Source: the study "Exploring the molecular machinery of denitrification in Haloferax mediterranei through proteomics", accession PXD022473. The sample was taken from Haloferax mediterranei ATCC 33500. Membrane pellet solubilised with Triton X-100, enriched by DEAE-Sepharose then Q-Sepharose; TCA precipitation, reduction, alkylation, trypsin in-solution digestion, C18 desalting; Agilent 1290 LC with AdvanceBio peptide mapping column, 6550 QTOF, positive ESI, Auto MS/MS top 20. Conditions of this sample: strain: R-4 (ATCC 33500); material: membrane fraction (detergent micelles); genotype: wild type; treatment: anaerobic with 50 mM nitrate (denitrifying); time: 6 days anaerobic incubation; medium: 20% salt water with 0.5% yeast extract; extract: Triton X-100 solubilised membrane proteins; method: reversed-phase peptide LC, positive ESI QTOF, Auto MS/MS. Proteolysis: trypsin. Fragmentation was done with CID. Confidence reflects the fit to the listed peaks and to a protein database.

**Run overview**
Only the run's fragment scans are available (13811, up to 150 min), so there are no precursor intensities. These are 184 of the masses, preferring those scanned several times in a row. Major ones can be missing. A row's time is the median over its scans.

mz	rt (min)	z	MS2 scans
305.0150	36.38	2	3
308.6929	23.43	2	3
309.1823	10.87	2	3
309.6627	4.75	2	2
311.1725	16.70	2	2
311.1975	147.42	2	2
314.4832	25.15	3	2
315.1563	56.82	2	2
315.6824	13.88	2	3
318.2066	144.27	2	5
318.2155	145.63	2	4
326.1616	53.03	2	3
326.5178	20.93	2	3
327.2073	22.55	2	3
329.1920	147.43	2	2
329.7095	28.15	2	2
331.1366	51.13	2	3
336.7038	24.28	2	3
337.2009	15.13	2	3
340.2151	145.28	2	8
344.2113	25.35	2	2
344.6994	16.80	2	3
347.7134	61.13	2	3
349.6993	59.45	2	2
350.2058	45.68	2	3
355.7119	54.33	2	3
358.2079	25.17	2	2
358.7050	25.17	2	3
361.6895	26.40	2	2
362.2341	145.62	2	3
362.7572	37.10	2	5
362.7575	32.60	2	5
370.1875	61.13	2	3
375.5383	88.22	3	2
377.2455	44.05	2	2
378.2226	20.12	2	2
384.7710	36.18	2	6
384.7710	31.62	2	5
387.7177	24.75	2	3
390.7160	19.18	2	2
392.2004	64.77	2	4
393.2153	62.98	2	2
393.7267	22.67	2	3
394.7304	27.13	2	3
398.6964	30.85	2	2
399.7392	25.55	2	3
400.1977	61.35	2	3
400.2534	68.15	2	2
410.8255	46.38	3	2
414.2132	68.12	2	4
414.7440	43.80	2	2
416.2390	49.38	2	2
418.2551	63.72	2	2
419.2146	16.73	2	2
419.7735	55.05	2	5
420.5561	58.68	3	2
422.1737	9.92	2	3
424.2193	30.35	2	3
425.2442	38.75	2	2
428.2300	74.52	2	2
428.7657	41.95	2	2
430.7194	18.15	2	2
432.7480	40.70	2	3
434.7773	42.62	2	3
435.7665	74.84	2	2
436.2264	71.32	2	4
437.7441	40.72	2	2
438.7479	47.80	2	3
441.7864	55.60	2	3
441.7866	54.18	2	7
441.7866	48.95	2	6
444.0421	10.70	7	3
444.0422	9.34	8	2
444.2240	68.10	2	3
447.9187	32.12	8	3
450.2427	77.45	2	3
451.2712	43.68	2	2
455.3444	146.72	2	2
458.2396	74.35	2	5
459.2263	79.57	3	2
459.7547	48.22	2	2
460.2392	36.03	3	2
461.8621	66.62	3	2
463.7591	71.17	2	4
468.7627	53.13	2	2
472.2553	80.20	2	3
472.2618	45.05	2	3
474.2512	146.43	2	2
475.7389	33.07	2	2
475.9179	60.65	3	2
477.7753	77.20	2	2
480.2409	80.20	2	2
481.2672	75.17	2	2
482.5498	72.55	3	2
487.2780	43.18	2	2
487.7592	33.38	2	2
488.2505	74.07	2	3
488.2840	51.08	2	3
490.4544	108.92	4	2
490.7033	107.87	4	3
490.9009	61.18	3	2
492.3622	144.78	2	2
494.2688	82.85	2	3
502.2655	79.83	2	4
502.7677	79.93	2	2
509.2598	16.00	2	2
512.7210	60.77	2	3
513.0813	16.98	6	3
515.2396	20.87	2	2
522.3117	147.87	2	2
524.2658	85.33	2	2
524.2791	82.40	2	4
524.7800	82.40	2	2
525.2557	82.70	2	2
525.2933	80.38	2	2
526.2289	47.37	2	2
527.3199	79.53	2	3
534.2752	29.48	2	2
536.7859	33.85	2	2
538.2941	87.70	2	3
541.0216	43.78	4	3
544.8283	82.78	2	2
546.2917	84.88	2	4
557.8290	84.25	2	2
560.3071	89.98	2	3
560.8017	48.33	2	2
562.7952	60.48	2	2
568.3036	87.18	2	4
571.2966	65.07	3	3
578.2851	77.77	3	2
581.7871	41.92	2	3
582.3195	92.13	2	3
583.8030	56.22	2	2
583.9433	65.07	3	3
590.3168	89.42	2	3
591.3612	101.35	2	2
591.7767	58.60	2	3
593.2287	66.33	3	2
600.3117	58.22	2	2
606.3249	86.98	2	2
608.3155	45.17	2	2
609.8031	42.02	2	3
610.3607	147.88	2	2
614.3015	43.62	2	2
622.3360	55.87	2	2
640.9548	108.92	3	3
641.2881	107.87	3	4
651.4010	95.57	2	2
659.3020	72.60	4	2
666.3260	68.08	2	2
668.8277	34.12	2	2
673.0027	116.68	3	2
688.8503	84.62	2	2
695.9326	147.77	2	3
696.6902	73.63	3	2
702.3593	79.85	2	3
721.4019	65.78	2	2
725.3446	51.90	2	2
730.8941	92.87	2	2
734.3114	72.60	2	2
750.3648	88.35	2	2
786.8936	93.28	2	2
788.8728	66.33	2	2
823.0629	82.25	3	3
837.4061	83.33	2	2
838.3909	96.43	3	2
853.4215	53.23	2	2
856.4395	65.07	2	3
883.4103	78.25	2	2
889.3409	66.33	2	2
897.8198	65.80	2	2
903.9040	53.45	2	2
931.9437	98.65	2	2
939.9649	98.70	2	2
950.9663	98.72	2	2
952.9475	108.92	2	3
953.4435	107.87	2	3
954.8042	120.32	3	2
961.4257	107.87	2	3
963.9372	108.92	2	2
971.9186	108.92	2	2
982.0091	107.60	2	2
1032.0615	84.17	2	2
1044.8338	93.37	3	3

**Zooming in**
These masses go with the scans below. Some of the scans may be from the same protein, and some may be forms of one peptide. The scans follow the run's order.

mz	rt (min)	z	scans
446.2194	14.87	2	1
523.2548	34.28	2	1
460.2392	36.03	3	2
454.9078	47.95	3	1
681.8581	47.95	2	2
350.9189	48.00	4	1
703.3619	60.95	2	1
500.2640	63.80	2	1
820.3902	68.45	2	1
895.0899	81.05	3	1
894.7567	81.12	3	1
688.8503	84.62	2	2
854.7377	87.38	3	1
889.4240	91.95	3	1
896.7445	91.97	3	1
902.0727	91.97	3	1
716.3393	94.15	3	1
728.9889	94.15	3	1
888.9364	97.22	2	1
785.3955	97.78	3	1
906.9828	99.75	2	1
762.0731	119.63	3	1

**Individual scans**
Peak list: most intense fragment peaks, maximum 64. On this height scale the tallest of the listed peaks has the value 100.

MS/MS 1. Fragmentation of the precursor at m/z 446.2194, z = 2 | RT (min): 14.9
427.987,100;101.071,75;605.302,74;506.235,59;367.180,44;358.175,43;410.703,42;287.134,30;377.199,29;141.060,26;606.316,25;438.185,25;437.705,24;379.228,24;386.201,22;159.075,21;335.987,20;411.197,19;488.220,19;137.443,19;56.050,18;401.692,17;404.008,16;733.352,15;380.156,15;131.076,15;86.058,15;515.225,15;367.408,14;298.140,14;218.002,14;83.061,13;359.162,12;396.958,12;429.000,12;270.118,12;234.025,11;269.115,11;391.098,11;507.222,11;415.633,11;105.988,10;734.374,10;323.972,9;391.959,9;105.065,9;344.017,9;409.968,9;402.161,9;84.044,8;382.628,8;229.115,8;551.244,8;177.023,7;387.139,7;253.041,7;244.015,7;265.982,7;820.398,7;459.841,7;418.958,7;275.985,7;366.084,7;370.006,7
Peaks accounted for: 377.20 is y3 +AMR, 506.24 is y4 +E, 605.30 is y5 +V, 733.35 is y6 +Q, 367.18 is y6²⁺, 820.40 is y7 +S, 410.70 is y7²⁺, 159.08 is b2 +AS, 287.13 is b3 +Q, 386.20 is b4 +V, 488.22 is y4-H2O, 358.18 is y6-H2O²⁺, 401.69 is y7-H2O²⁺, 437.71 is precursor-NH3²⁺, 84.04 is E-H2O immonium, 101.07 is Q immonium
ID: ASQVEAMR
Confidence: very likely
From: Phosphonate ABC transporter, periplasmic phosphonate-binding protein (phnD1, I3R6I7)

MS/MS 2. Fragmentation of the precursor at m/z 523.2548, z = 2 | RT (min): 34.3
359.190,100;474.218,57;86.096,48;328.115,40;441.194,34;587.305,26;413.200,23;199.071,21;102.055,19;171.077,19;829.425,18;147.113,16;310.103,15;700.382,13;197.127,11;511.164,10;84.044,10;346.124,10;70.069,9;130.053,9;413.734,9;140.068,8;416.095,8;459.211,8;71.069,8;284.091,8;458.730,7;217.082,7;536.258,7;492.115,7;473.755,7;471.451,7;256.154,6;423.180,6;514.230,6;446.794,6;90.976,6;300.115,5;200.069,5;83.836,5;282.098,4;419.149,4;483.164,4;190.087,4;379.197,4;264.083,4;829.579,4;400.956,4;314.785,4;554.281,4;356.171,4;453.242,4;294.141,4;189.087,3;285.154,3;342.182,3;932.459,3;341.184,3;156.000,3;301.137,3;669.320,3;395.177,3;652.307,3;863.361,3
Peaks accounted for: 147.11 is y1 +K, 359.19 is y3 +PD, 474.22 is y4 +D, 587.31 is y5 +L, 700.38 is y6 +L, 829.43 is y7 +E, 458.73 is y8²⁺ +S, 217.08 is b2 +ES, 346.12 is b3 +E, 459.21 is b4 +L, 341.18 is y3-H2O, 285.15 is y5-H2O²⁺, 342.18 is y6-NH3²⁺, 199.07 is b2-H2O, 328.12 is b3-H2O, 441.19 is b4-H2O, 554.28 is b5-H2O, 669.32 is b6-H2O, 102.06 is a1, 189.09 is a2, 84.04 is E-H2O immonium, 86.10 is L/I immonium
ID: ESELLDPDK
Confidence: near certain
From: Phosphonate ABC transporter, periplasmic phosphonate-binding protein (phnD1, I3R6I7)

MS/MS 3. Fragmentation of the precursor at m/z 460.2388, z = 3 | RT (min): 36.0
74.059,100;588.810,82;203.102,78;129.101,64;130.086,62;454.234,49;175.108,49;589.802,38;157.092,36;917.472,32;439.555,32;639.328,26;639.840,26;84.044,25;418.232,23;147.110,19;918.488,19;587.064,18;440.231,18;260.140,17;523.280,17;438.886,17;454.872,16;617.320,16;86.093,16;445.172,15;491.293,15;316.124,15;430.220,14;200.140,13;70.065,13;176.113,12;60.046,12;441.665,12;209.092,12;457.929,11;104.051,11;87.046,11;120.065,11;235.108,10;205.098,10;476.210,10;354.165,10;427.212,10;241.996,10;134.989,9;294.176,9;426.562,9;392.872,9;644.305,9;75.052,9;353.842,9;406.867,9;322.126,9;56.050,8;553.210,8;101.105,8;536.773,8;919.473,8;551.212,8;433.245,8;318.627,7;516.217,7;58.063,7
Peaks accounted for: 147.11 is y1 +K, 74.06 is y1²⁺, 354.17 is y6²⁺, 917.47 is y8 +PL, 523.28 is y9²⁺ +K, 588.81 is y10²⁺ +M, 392.87 is y10³⁺, 639.33 is y11²⁺ +T, 203.10 is b2 +TT, 129.10 is y1-H2O, 130.09 is y1-NH3, 200.14 is y2-H2O, 316.12 is b3-H2O, 516.22 is b9-NH3²⁺, 175.11 is a2, 454.23 is precursor-H2O³⁺, 260.14 is int(MK), 70.07 is P immonium, 86.09 is L/I immonium, 101.11 is K immonium, 104.05 is M immonium
ID: TTMKPLM[+15.9949]DNIAK
Confidence: very likely
From: Phosphonate ABC transporter, periplasmic phosphonate-binding protein (phnD1, I3R6I7)

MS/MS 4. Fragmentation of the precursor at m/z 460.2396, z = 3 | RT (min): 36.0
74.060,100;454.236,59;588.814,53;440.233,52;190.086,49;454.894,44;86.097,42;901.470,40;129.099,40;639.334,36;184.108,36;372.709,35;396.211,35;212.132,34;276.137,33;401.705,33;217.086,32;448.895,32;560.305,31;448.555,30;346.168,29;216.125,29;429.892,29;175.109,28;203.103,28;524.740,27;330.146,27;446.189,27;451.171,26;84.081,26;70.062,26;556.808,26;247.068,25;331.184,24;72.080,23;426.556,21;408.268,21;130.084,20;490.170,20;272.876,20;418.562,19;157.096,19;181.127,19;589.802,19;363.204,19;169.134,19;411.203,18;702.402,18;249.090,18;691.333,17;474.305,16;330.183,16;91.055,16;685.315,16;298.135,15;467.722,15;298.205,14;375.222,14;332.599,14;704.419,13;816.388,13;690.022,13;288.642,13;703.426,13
Same precursor as scan 3 and at about the same time. A modification may sit on another residue here, which would move the fragments between the two sites. Shared peaks include scan 3's b2, y1²⁺, y10²⁺ and y11²⁺.
Peaks accounted for: 74.06 is y1²⁺ +K, 560.31 is y5, 691.33 is y6 +M, 901.47 is y8 +PL, 588.81 is y10²⁺ +M[+15.9949]K, 639.33 is y11²⁺ +T, 426.56 is y11³⁺, 203.10 is b2 +TT, 467.72 is b8²⁺, 524.74 is b9²⁺ +N, 556.81 is y10-CH4SO²⁺, 175.11 is a2, 454.24 is precursor-H2O³⁺, 84.08 is K-NH3 immonium, 86.10 is L/I immonium
ID: TTM[+15.9949]KPLMDNIAK
Confidence: very likely
Close rivals: TTMKPLM[+15.9949]DNIAK (long shot)
The fragments leave the site open.
From: Phosphonate ABC transporter, periplasmic phosphonate-binding protein (phnD1, I3R6I7)

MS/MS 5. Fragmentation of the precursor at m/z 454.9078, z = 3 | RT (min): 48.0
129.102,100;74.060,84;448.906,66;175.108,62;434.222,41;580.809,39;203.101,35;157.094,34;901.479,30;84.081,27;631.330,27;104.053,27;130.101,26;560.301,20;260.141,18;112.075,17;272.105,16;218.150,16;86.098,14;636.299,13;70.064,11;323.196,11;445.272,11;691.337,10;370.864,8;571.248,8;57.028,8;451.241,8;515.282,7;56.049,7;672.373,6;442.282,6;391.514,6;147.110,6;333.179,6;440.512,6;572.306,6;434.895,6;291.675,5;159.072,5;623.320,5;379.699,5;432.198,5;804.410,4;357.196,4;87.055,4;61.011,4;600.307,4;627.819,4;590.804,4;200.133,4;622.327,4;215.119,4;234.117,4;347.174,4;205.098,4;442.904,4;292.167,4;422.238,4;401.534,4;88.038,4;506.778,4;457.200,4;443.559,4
Against scan 3, this peptide measures about 15.99 Da lighter. The peaks in common include scan 3's b2, y1 and y1²⁺. Shifted by that mass, divided by the ion's charge: scan 3's y8 to 901.48, y9²⁺ to 515.28, y10²⁺ to 580.81, y11²⁺ to 631.33.
Peaks accounted for: 147.11 is y1 +K, 74.06 is y1²⁺, 218.15 is y2 +A, 445.27 is y4 +NI, 560.30 is y5 +D, 691.34 is y6 +M, 804.41 is y7 +L, 901.48 is y8 +P, 451.24 is y8²⁺, 515.28 is y9²⁺ +K, 580.81 is y10²⁺ +M, 631.33 is y11²⁺ +T, 203.10 is b2 +TT, 672.37 is b6, 129.10 is y1-H2O, 506.78 is y9-NH3²⁺, 572.31 is y10-NH3²⁺, 622.33 is y11-H2O²⁺, 175.11 is a2, 448.91 is precursor-H2O³⁺, 260.14 is int(MK), 357.20 is int(MKP), 571.25 is int(PLMDN), 70.06 is P immonium, 84.08 is K-NH3 immonium, 86.10 is L/I immonium, 87.06 is N immonium, 88.04 is D immonium, 104.05 is M immonium
ID: TTMKPLMDNIAK
Confidence: near certain
From: Phosphonate ABC transporter, periplasmic phosphonate-binding protein (phnD1, I3R6I7)

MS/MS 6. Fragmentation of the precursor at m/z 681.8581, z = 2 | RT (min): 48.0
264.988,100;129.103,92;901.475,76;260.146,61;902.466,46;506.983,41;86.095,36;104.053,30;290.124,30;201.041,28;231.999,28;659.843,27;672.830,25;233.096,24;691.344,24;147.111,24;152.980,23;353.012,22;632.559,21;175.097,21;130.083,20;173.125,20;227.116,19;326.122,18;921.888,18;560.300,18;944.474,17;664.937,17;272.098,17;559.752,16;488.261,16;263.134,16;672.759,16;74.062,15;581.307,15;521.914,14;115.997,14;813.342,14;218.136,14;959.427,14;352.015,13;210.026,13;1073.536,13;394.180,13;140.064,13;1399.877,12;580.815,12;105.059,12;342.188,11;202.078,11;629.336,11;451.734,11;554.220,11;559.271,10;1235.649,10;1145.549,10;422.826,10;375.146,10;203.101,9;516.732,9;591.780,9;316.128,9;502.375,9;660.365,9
Same neutral mass as scan 5, at another charge and at about the same time. Shared peaks include scan 5's b2, y1, y5, y6, y8 and y10²⁺.
Peaks accounted for: 147.11 is y1 +K, 560.30 is y5, 691.34 is y6 +M, 901.48 is y8 +PL, 580.82 is y10²⁺ +MK, 203.10 is b2 +TT, 1145.55 is b10, 129.10 is y1-H2O, 130.08 is y1-NH3, 316.13 is b3-H2O, 86.10 is L/I immonium, 104.05 is M immonium
ID: TTMKPLMDNIAK
Confidence: near certain
From: Phosphonate ABC transporter, periplasmic phosphonate-binding protein (phnD1, I3R6I7)

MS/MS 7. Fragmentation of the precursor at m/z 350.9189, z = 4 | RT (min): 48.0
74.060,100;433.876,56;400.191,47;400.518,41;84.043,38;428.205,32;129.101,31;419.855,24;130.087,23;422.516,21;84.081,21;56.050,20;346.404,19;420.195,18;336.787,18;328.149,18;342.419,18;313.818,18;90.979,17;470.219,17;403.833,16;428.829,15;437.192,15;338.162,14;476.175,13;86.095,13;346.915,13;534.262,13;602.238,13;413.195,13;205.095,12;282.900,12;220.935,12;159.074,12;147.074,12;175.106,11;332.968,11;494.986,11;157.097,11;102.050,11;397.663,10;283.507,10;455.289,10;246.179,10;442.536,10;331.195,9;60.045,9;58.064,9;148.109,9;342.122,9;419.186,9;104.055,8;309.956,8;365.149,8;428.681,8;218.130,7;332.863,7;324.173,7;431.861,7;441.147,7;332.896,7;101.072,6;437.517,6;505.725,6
Compared with scan 5, this peptide measures about 37.94 Da heavier. Recurring here: scan 5's y1²⁺. Shifted by that mass, divided by the ion's charge: scan 5's y8²⁺ to 470.22, y9²⁺ to 534.26.
Peaks accounted for: 74.06 is y1²⁺ +K, 365.15 is y6²⁺, 470.22 is y8²⁺ +PL, 534.26 is y9²⁺ +K, 400.19 is y10³⁺ +M, 433.88 is y11³⁺ +T, 129.10 is y1-H2O, 130.09 is y1-NH3, 175.11 is a2, 84.08 is K-NH3 immonium, 86.10 is L/I immonium, 104.06 is M immonium
ID: TTMKPLMDNIAK and a calcium ion in place of two protons (+37.947 Da), position not fixed by the fragments
Confidence: very likely
From: Phosphonate ABC transporter, periplasmic phosphonate-binding protein (phnD1, I3R6I7)

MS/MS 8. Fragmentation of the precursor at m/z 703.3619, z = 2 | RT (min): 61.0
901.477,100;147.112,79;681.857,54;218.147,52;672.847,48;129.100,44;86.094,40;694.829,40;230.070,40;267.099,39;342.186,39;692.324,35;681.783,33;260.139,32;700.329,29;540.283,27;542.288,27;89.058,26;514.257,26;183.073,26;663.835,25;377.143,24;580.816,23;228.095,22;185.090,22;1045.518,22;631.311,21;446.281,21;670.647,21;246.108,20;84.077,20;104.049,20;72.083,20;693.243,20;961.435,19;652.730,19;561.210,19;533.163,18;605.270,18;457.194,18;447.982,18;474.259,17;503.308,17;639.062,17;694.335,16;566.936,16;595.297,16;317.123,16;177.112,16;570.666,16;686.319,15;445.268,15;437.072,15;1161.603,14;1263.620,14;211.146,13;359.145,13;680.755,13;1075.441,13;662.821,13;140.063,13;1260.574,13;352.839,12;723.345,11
Compared with scan 6, this peptide measures about 43.01 Da heavier. The peaks in common include that scan's y1, y8 and y10²⁺. Shifted by that mass: that scan's b2 to 246.11.
Peaks accounted for: 147.11 is y1 +K, 218.15 is y2 +A, 445.27 is y4 +NI, 901.48 is y8, 580.82 is y10²⁺ +MK, 246.11 is b2 +[+43.0058]-TT, 377.14 is b3 +M, 961.44 is b8, 129.10 is y1-H2O, 542.29 is y5-H2O, 228.10 is b2-H2O, 359.15 is b3-H2O, 86.09 is L/I immonium, 104.05 is M immonium
ID: [+43.0058]-TTMKPLMDNIAK
Confidence: very likely
From: Phosphonate ABC transporter, periplasmic phosphonate-binding protein (phnD1, I3R6I7)

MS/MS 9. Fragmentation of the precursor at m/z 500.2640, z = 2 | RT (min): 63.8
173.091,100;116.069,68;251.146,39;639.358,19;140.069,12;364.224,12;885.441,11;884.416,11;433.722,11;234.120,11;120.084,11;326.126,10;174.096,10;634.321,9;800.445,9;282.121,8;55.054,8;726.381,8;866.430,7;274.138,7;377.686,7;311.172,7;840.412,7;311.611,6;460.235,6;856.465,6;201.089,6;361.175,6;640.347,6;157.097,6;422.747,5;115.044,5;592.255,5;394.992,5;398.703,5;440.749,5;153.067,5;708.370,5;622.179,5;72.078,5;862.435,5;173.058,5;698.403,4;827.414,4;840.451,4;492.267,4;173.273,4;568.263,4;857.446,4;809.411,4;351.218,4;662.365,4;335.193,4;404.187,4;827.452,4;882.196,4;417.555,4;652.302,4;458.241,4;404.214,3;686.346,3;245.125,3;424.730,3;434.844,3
Peaks accounted for: 116.07 is y1 +P, 173.09 is y2 +G, 274.14 is y3 +T, 361.18 is y4 +S, 251.15 is b2 +LH, 639.36 is b6, 726.38 is b7 +S, 827.45 is b8 +T, 311.17 is b6-H2O²⁺, 708.37 is b7-H2O, 809.41 is b8-H2O, 866.43 is b9-H2O, 433.72 is b9-H2O²⁺, 120.08 is F immonium, 174.10 is y2 13C
ID: LHIAGFSTGP
Confidence: near certain
From: Phosphonate ABC transporter, periplasmic phosphonate-binding protein (phnD1, I3R6I7)

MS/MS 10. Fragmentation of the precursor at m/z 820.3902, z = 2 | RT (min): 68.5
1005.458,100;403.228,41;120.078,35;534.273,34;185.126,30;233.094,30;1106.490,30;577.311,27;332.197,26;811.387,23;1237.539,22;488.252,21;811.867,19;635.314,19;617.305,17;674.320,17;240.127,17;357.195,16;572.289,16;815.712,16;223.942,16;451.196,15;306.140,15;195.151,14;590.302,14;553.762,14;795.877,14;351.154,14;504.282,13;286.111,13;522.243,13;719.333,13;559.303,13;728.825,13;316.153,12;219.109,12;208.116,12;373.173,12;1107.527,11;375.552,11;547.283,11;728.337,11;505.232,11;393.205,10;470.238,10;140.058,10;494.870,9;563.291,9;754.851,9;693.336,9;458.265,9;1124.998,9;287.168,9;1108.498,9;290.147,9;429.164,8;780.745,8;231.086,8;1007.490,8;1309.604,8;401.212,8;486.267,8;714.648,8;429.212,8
Peaks accounted for: 577.31 is y5, 1005.46 is y9, 1106.49 is y10 +T, 553.76 is y10²⁺, 1237.54 is y11 +M, 728.34 is y13²⁺ +FA, 185.13 is b2 +LA, 332.20 is b3 +F, 403.23 is b4 +A, 534.27 is b5 +M, 635.31 is b6 +T, 674.32 is y6-H2O, 719.33 is y13-H2O²⁺, 754.85 is y14-H2O²⁺, 617.31 is b6-H2O, 811.39 is precursor-H2O²⁺, 811.87 is precursor-NH3²⁺, 233.09 is int(MT), 290.15 is int(AFA), 451.20 is int(FAMT), 120.08 is F immonium
ID: LAFAMTPSEDPAAYR
Confidence: very likely
From: Phosphonate ABC transporter, periplasmic phosphonate-binding protein (phnD1, I3R6I7)

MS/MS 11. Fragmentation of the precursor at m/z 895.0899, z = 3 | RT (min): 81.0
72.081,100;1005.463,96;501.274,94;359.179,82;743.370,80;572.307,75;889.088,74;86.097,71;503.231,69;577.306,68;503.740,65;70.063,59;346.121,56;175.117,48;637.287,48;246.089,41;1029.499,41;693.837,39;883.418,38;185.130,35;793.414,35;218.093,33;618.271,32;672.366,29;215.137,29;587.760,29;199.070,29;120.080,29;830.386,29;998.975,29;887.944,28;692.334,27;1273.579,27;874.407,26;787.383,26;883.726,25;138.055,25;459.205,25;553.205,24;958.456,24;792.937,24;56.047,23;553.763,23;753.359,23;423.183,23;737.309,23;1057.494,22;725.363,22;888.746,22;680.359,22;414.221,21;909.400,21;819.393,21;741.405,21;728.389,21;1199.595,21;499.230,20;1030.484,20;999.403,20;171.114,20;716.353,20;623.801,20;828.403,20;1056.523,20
Peaks accounted for: 175.12 is y1 +R, 577.31 is y5, 692.33 is y6 +D, 1005.46 is y9 +PSE, 503.23 is y9²⁺, 553.76 is y10²⁺ +T, 828.40 is y15²⁺, 346.12 is b3 +ESE, 459.21 is b4 +L, 887.94 is b16²⁺, 618.27 is y11-H2O²⁺, 819.39 is y15-H2O²⁺, 883.42 is y16-H2O²⁺, 199.07 is b2-H2O, 830.39 is b15-H2O²⁺, 888.75 is precursor-H2O³⁺, 889.09 is precursor-NH3³⁺, 672.37 is int(PDKLAF), 70.06 is P immonium, 86.10 is L/I immonium, 120.08 is F immonium
ID: ESELLDPDKLAFAM[+15.9949]TPSEDPAAYR with an M+1 precursor
Confidence: very likely
From: Phosphonate ABC transporter, periplasmic phosphonate-binding protein (phnD1, I3R6I7)

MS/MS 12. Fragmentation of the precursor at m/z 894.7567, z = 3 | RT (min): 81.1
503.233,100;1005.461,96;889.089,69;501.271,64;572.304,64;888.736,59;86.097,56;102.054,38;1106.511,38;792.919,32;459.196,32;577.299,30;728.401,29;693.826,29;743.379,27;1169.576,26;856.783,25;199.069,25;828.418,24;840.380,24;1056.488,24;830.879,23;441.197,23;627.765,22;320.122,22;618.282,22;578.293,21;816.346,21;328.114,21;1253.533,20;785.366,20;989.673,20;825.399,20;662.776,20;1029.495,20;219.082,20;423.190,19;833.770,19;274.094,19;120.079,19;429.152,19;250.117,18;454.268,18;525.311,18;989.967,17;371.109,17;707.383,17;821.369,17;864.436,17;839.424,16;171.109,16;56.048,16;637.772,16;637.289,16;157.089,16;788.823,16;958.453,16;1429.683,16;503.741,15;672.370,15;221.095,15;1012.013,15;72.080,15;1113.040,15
Relative to scan 10, this peptide measures about 1042.48 Da heavier. The peaks in common include that scan's y5, y9 and y10.
Peaks accounted for: 577.30 is y5, 821.37 is y7 +ED, 1005.46 is y9 +PS, 503.23 is y9²⁺, 1106.51 is y10 +T, 1253.53 is y11 +M[+15.9949], 572.30 is b5, 618.28 is y11-H2O²⁺, 989.97 is y18-NH3²⁺, 199.07 is b2-H2O, 328.11 is b3-H2O, 441.20 is b4-H2O, 830.88 is b15-NH3²⁺, 102.05 is a1, 889.09 is precursor-NH3³⁺, 672.37 is int(PDKLAF), 86.10 is L/I immonium, 120.08 is F immonium
ID: ESELLDPDKLAFAM[+15.9949]TPSEDPAAYR
Confidence: very likely
From: Phosphonate ABC transporter, periplasmic phosphonate-binding protein (phnD1, I3R6I7)

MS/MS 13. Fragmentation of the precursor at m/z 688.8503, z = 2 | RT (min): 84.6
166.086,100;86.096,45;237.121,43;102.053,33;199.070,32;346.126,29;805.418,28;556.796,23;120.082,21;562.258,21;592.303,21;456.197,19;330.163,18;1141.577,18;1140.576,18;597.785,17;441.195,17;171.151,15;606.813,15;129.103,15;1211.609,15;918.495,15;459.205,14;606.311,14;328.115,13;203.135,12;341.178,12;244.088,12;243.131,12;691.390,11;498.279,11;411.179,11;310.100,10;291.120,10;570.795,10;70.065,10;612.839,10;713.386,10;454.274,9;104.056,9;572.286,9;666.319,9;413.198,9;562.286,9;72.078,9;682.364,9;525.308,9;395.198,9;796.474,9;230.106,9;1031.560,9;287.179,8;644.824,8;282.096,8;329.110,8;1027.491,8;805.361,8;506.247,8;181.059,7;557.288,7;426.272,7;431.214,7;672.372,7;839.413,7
Against scan 2, the neutral mass is about 331.19 Da heavier. The peaks in common include that scan's b3 and b4. Moved by the same mass: scan 2's y4 to 805.42 (y7 here), y5 to 918.50 (y8 here), y6 to 1031.56 (y9 here).
Peaks accounted for: 166.09 is y1 +F, 237.12 is y2 +A, 805.42 is y7, 918.50 is y8 +L, 1031.56 is y9 +L, 346.13 is b3 +ESE, 459.21 is b4 +L, 572.29 is b5 +L, 1027.49 is b9, 1140.58 is b10 +L, 570.80 is b10²⁺, 1211.61 is b11 +A, 606.31 is b11²⁺, 672.37 is y6-H2O, 199.07 is b2-H2O, 328.12 is b3-H2O, 441.20 is b4-H2O, 562.29 is b10-NH3²⁺, 102.05 is a1, 431.21 is a4, 243.13 is int(EL), 330.16 is int(SEL), 341.18 is int(PDK), 70.07 is P immonium, 86.10 is L/I immonium, 120.08 is F immonium, 606.81 is b11²⁺ 13C, 1141.58 is b10 13C
ID: ESELLDPDKLAF
Confidence: near certain
From: Phosphonate ABC transporter, periplasmic phosphonate-binding protein (phnD1, I3R6I7)

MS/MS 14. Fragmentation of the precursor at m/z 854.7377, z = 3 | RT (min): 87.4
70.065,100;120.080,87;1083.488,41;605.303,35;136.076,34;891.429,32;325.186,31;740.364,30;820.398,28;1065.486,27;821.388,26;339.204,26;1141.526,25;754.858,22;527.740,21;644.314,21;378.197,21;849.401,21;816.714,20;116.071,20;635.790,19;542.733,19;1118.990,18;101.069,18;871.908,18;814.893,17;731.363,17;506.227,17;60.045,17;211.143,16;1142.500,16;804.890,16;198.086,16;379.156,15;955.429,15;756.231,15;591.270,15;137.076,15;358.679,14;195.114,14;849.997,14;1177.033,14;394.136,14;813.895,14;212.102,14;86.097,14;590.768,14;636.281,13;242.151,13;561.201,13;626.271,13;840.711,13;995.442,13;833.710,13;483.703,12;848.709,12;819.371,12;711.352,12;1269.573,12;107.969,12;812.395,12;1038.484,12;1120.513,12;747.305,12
Against scan 1, this peptide measures about 1670.77 Da heavier. Recurring here: scan 1's y4, y5 and y7.
Peaks accounted for: 506.23 is y4, 605.30 is y5 +V, 820.40 is y7 +SQ, 891.43 is y8 +A, 527.74 is y9²⁺ +Y, 1141.53 is y10 +S, 1269.57 is y11 +Q, 740.36 is y13²⁺ +PL, 813.90 is y14²⁺ +F, 644.31 is b6, 1083.49 is b9 +EYF, 590.77 is b10²⁺ +P, 711.35 is b12²⁺ +LQ, 754.86 is b13²⁺ +S, 871.91 is b15²⁺ +YA, 358.68 is y6-NH3²⁺, 731.36 is y13-H2O²⁺, 804.89 is y14-H2O²⁺, 1065.49 is b9-H2O, 1120.51 is b20-NH3²⁺, 211.14 is int(PL), 379.16 is int(QSY), 60.05 is S immonium, 70.07 is P immonium, 86.10 is L/I immonium, 101.07 is Q immonium, 120.08 is F immonium, 136.08 is Y immonium, 591.27 is b10²⁺ 13C
ID: ETGKEVEYFPLQSYASQVEAMR
Confidence: very likely
From: Phosphonate ABC transporter, periplasmic phosphonate-binding protein (phnD1, I3R6I7)

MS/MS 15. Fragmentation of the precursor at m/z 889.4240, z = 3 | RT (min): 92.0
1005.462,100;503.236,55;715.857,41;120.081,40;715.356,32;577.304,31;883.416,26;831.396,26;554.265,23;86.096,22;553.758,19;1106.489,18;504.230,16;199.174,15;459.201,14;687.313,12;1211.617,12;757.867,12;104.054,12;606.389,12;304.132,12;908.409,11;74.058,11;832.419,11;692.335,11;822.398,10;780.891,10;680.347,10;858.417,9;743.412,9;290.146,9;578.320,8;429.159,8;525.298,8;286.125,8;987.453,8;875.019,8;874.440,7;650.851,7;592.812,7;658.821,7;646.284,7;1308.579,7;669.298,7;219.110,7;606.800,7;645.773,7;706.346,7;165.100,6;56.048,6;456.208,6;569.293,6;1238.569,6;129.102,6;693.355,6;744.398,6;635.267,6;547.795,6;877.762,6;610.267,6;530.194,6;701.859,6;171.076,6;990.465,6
Relative to scan 12, this peptide measures about 16.00 Da lighter. Recurring here: that scan's y5, y9, y9²⁺ and y10.
Peaks accounted for: 577.30 is y5, 692.34 is y6 +D, 908.41 is y8 +SE, 1005.46 is y9 +P, 503.24 is y9²⁺, 1106.49 is y10 +T, 553.76 is y10²⁺, 1308.58 is y12 +AM, 990.47 is y18²⁺, 459.20 is b4, 687.31 is b6 +LD, 1211.62 is b11, 715.36 is b13²⁺ +FA, 780.89 is b14²⁺ +M, 831.40 is b15²⁺ +T, 987.45 is y9-H2O, 610.27 is y11-H2O²⁺, 646.28 is y12-NH3²⁺, 669.30 is b6-H2O, 706.35 is b13-H2O²⁺, 822.40 is b15-H2O²⁺, 883.42 is precursor-H2O³⁺, 219.11 is int(AF), 304.13 is int(AMT), 429.16 is int(PSED), 456.21 is int(DPDK), 525.30 is int(PDKLA), 74.06 is T immonium, 86.10 is L/I immonium, 104.05 is M immonium, 120.08 is F immonium, 554.27 is y10²⁺ 13C, 715.86 is b13²⁺ 13C
ID: ESELLDPDKLAFAMTPSEDPAAYR
Confidence: very likely
From: Phosphonate ABC transporter, periplasmic phosphonate-binding protein (phnD1, I3R6I7)

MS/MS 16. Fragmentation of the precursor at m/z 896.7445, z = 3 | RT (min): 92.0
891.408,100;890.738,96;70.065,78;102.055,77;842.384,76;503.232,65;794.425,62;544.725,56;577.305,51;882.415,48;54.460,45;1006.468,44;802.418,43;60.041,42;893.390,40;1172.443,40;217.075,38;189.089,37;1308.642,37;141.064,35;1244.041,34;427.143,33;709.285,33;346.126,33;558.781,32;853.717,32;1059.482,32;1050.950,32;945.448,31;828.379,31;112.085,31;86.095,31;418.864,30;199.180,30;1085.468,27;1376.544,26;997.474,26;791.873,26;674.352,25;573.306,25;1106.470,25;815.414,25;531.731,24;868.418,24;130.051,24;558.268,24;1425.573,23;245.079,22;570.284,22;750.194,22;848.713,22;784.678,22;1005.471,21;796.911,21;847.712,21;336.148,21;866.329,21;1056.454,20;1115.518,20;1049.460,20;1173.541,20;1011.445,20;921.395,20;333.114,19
Peaks accounted for: no ion series assigned
ID: no peptide assigned

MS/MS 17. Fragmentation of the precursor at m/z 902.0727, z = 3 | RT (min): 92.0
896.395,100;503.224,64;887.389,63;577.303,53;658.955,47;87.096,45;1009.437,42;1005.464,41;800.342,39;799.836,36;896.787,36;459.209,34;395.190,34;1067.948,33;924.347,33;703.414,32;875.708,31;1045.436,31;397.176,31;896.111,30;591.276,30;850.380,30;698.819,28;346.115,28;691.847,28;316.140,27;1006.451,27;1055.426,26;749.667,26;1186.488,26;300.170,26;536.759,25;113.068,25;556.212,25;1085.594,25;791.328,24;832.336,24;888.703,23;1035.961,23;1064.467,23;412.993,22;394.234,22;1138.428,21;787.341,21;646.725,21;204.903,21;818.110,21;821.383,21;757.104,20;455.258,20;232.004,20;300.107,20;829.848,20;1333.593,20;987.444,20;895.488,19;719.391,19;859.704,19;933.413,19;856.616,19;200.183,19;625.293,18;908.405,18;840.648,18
Peaks accounted for: 577.30 is y5, 821.38 is y7 +ED, 908.41 is y8 +S, 1005.46 is y9 +P, 1009.44 is y18²⁺, 459.21 is b4, 625.29 is b11²⁺, 698.82 is b12²⁺ +F, 850.38 is b15²⁺ +AMT, 1064.47 is b19²⁺, 987.44 is y9-H2O, 933.41 is b17-H2O²⁺, 896.40 is precursor-NH3³⁺
ID: ESELLDPDKLAFAMTPSEDPAAYR plus a calcium ion in place of two protons (+37.947 Da), site not determined
Confidence: toss-up
From: Phosphonate ABC transporter, periplasmic phosphonate-binding protein (phnD1, I3R6I7), if the peptide is right

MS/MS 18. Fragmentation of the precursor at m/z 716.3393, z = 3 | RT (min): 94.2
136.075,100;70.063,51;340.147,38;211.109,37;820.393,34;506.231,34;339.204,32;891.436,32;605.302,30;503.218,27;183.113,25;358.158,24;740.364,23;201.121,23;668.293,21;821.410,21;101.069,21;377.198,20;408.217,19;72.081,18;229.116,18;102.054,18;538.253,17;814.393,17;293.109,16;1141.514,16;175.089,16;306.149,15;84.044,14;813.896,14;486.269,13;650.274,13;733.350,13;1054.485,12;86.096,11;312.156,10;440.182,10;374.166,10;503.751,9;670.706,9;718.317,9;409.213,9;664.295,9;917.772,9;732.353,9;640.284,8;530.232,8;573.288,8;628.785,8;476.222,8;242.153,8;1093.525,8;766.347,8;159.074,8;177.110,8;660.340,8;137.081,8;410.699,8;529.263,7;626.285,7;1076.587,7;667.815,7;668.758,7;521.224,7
Compared with scan 14, this peptide measures about 415.20 Da lighter. Recurring here: that scan's y4, y5, y7, y8, y10, y13²⁺ and y14²⁺. Moved by the same mass: scan 14's b6 to 229.12 (b2 here), b9 to 668.29 (b5 here).
Peaks accounted for: 377.20 is y3 +AMR, 506.23 is y4 +E, 605.30 is y5 +V, 733.35 is y6 +Q, 820.39 is y7 +S, 410.70 is y7²⁺, 891.44 is y8 +A, 1054.49 is y9 +Y, 1141.51 is y10 +S, 740.36 is y13²⁺ +PLQ, 813.90 is y14²⁺ +F, 229.12 is b2 +EV, 358.16 is b3 +E, 521.22 is b4 +Y, 668.29 is b5 +F, 1093.53 is b9, 626.29 is y11-H2O²⁺, 211.11 is b2-H2O, 340.15 is b3-H2O, 503.22 is b4-H2O, 650.27 is b5-H2O, 102.05 is a1, 201.12 is a2, 159.07 is int(AS), 293.11 is int(EY), 440.18 is int(EYF), 486.27 is int(FPLQ), 70.06 is P immonium, 72.08 is V immonium, 84.04 is E-H2O immonium, 86.10 is L/I immonium, 101.07 is Q immonium, 136.08 is Y immonium, 137.08 is Y immonium 13C, 814.39 is y14²⁺ 13C
ID: EVEYFPLQSYASQVEAMR
Confidence: near certain
From: Phosphonate ABC transporter, periplasmic phosphonate-binding protein (phnD1, I3R6I7)

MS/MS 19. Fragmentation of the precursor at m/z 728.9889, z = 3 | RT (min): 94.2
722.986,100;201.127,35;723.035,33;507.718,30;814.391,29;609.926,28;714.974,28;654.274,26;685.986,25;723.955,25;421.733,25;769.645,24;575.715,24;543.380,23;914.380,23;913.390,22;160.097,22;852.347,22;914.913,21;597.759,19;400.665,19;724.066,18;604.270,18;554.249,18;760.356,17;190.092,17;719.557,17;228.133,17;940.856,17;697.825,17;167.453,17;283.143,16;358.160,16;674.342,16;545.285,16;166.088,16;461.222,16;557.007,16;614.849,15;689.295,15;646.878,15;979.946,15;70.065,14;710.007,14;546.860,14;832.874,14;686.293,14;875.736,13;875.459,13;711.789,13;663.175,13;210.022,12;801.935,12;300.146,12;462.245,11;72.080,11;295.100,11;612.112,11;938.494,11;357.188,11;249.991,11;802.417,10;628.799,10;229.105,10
Peaks accounted for: no ion series assigned
ID: not identified

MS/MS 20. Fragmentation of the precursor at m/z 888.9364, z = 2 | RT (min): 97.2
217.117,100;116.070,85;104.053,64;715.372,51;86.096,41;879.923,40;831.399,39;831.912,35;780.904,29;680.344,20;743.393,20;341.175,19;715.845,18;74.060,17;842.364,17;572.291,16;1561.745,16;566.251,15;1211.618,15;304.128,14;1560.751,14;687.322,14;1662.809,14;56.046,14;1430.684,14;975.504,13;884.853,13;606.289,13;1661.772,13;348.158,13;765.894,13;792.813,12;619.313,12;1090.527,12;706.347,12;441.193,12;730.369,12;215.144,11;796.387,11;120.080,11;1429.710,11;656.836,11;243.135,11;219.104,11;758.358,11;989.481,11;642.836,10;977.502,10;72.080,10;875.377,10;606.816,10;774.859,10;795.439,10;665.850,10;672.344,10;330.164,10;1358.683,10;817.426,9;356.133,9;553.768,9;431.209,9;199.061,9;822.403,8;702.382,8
Compared with scan 15, this peptide measures about 889.39 Da lighter. Shared peaks include scan 15's b6, b11, b13²⁺ and b15²⁺. Moved by the same mass: scan 15's y9 to 116.07 (y1 here).
Peaks accounted for: 116.07 is y1 +P, 217.12 is y2 +T, 348.16 is y3 +M, 780.90 is y14²⁺, 572.29 is b5, 687.32 is b6 +D, 1211.62 is b11, 1358.68 is b12 +F, 1429.71 is b13 +A, 715.37 is b13²⁺, 1560.75 is b14 +M, 831.40 is b15²⁺ +T, 975.50 is y9-H2O, 441.19 is b4-H2O, 706.35 is b13-H2O²⁺, 822.40 is b15-H2O²⁺, 879.92 is precursor-H2O²⁺, 243.14 is int(EL), 330.16 is int(SEL), 74.06 is T immonium, 86.10 is L/I immonium, 104.05 is M immonium, 120.08 is F immonium, 1561.75 is b14 13C
ID: ESELLDPDKLAFAMTP
Confidence: near certain
From: Phosphonate ABC transporter, periplasmic phosphonate-binding protein (phnD1, I3R6I7)

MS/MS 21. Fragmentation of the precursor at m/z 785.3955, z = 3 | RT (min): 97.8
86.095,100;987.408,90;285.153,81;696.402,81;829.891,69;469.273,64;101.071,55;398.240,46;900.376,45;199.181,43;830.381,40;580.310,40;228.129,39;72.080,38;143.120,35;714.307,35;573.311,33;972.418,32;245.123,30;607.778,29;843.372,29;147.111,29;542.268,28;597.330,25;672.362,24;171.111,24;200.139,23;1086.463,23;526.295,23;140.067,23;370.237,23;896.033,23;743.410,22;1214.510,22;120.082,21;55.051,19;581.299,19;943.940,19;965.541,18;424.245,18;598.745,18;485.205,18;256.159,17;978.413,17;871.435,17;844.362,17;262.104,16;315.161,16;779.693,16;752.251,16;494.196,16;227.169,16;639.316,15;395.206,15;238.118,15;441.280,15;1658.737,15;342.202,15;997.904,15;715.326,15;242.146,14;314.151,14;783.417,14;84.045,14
Peaks accounted for: 395.21 is y3 +GYR, 542.27 is y4 +F, 714.31 is y6 +GD, 900.38 is y8 +GE, 987.41 is y9 +S, 1086.46 is y10 +V, 607.78 is y11²⁺ +Q, 829.89 is y15²⁺, 171.11 is b2 +AV, 285.15 is b3 +N, 398.24 is b4 +L, 469.27 is b5 +A, 526.30 is b6 +G, 597.33 is b7 +A, 696.40 is b8 +V, 485.21 is y9-H2O²⁺, 580.31 is b7-NH3, 143.12 is a2, 441.28 is a5, 242.15 is int(LQ), 315.16 is int(QVS), 672.36 is int(PFSLQV), 72.08 is V immonium, 84.05 is E-H2O immonium, 86.10 is L/I immonium, 101.07 is Q immonium, 120.08 is F immonium
ID: AVNLAGAVPFSLQVSGEGDFGYR
Confidence: near certain
From: Phosphonate ABC transporter, periplasmic phosphonate-binding protein (phnD1, I3R6I7)

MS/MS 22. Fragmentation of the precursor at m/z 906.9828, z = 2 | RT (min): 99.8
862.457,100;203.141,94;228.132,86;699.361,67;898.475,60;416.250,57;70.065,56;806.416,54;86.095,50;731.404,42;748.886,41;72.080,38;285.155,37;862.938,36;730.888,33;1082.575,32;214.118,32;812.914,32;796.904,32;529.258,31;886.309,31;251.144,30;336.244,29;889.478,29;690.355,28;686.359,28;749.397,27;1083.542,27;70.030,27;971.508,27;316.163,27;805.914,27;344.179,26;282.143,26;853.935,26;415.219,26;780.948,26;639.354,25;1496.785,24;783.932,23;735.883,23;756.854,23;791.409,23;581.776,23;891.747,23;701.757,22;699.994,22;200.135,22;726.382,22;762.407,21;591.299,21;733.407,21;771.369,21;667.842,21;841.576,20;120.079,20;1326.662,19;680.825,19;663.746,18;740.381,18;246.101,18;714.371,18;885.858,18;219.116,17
Relative to scan 9, the neutral mass is about 813.44 Da heavier. The peaks in common include that scan's b2, b6 and b7.
Peaks accounted for: 203.14 is y2 +LA, 416.25 is y4 +VN, 731.40 is y7 +PFA, 251.14 is b2 +LH, 639.35 is b6, 726.38 is b7 +S, 1082.58 is b11, 1326.66 is b13 +PF, 699.36 is b14²⁺ +A, 1496.79 is b15 +V, 748.89 is b15²⁺, 805.91 is b16²⁺ +N, 862.46 is b17²⁺ +L, 714.37 is y7-NH3, 690.36 is b14-H2O²⁺, 796.90 is b16-H2O²⁺, 853.94 is b17-NH3²⁺, 336.24 is a3, 898.48 is precursor-NH3²⁺, 214.12 is int(VN), 228.13 is int(NL), 285.16 is int(AVN), 316.16 is int(PFA), 70.07 is P immonium, 72.08 is V immonium, 86.10 is L/I immonium, 120.08 is F immonium
ID: LHIAGFSTGPTPFAVNLA
Confidence: very likely
From: Phosphonate ABC transporter, periplasmic phosphonate-binding protein (phnD1, I3R6I7)

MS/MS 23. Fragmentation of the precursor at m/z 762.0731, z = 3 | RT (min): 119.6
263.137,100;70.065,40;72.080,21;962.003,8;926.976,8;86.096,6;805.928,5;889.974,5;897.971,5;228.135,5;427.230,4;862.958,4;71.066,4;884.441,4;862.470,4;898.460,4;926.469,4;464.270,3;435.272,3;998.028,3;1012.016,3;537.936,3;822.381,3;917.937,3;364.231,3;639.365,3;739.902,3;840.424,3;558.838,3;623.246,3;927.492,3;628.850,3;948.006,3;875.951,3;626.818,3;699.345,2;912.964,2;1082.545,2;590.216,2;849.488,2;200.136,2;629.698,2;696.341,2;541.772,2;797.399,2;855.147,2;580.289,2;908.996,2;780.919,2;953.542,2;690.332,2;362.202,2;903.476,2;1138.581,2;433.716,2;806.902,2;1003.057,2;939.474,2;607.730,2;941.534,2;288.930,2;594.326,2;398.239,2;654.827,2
Relative to scan 22, the neutral mass is about 471.25 Da heavier. Recurring here: scan 22's b6, b16²⁺ and b17²⁺.
Peaks accounted for: 263.14 is y2 +PF, 362.20 is y3 +V, 364.23 is b3 +LHI, 435.27 is b4 +A, 639.37 is b6 +GF, 884.44 is b9 +STG, 1082.55 is b11 +PT, 541.77 is b11²⁺, 805.93 is b16²⁺, 862.47 is b17²⁺ +L, 897.97 is b18²⁺ +A, 926.47 is b19²⁺ +G, 962.00 is b20²⁺ +A, 654.83 is b13-H2O²⁺, 739.90 is b15-H2O²⁺, 797.40 is b16-NH3²⁺, 200.14 is int(NL-CO), 228.14 is int(NL), 398.24 is int(AVNL), 70.07 is P immonium, 72.08 is V immonium, 86.10 is L/I immonium, 926.98 is b19²⁺ 13C
ID: LHIAGFSTGPTPFAVNLAGAVPF
Confidence: very likely
From: Phosphonate ABC transporter, periplasmic phosphonate-binding protein (phnD1, I3R6I7)

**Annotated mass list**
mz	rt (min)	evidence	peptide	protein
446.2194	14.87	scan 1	ASQVEAMR	phnD1
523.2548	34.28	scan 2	ESELLDPDK	phnD1
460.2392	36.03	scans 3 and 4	TTM[+15.9949]KPLMDNIAK (site uncertain)	phnD1
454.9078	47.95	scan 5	TTMKPLMDNIAK	phnD1
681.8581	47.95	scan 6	TTMKPLMDNIAK	phnD1
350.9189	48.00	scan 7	TTMKPLMDNIAK plus a calcium ion in place of two protons (+37.947 Da), site not determined	phnD1
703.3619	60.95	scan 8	[+43.0058]-TTMKPLMDNIAK	phnD1
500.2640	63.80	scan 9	LHIAGFSTGP	phnD1
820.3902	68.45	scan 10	LAFAMTPSEDPAAYR	phnD1
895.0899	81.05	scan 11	ESELLDPDKLAFAM[+15.9949]TPSEDPAAYR with an M+1 precursor	phnD1
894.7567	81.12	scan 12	ESELLDPDKLAFAM[+15.9949]TPSEDPAAYR	phnD1
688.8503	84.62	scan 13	ESELLDPDKLAF	phnD1
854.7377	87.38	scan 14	ETGKEVEYFPLQSYASQVEAMR	phnD1
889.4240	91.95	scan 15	ESELLDPDKLAFAMTPSEDPAAYR	phnD1
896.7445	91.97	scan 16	unknown	-
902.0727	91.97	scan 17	ESELLDPDKLAFAMTPSEDPAAYR, carrying a calcium ion in place of two protons (+37.947 Da) at an undetermined site (only a guess)	phnD1, if the peptide is right
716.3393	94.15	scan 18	EVEYFPLQSYASQVEAMR	phnD1
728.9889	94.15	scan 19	unknown	-
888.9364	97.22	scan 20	ESELLDPDKLAFAMTP	phnD1
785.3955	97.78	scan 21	AVNLAGAVPFSLQVSGEGDFGYR	phnD1
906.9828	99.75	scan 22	LHIAGFSTGPTPFAVNLA	phnD1
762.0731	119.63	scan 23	LHIAGFSTGPTPFAVNLAGAVPF	phnD1

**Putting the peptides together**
- Scans 1, 2, 3, 4, 5, 6, 7, 8, 9, 10, 11, 12, 13, 14, 15, 18, 20, 21, 22 and 23: 13 peptides of Phosphonate ABC transporter, periplasmic phosphonate-binding protein (phnD1, I3R6I7). These scans cover residues 109-166 and 170-205 of its 383 residues. Scan 17 may belong here too.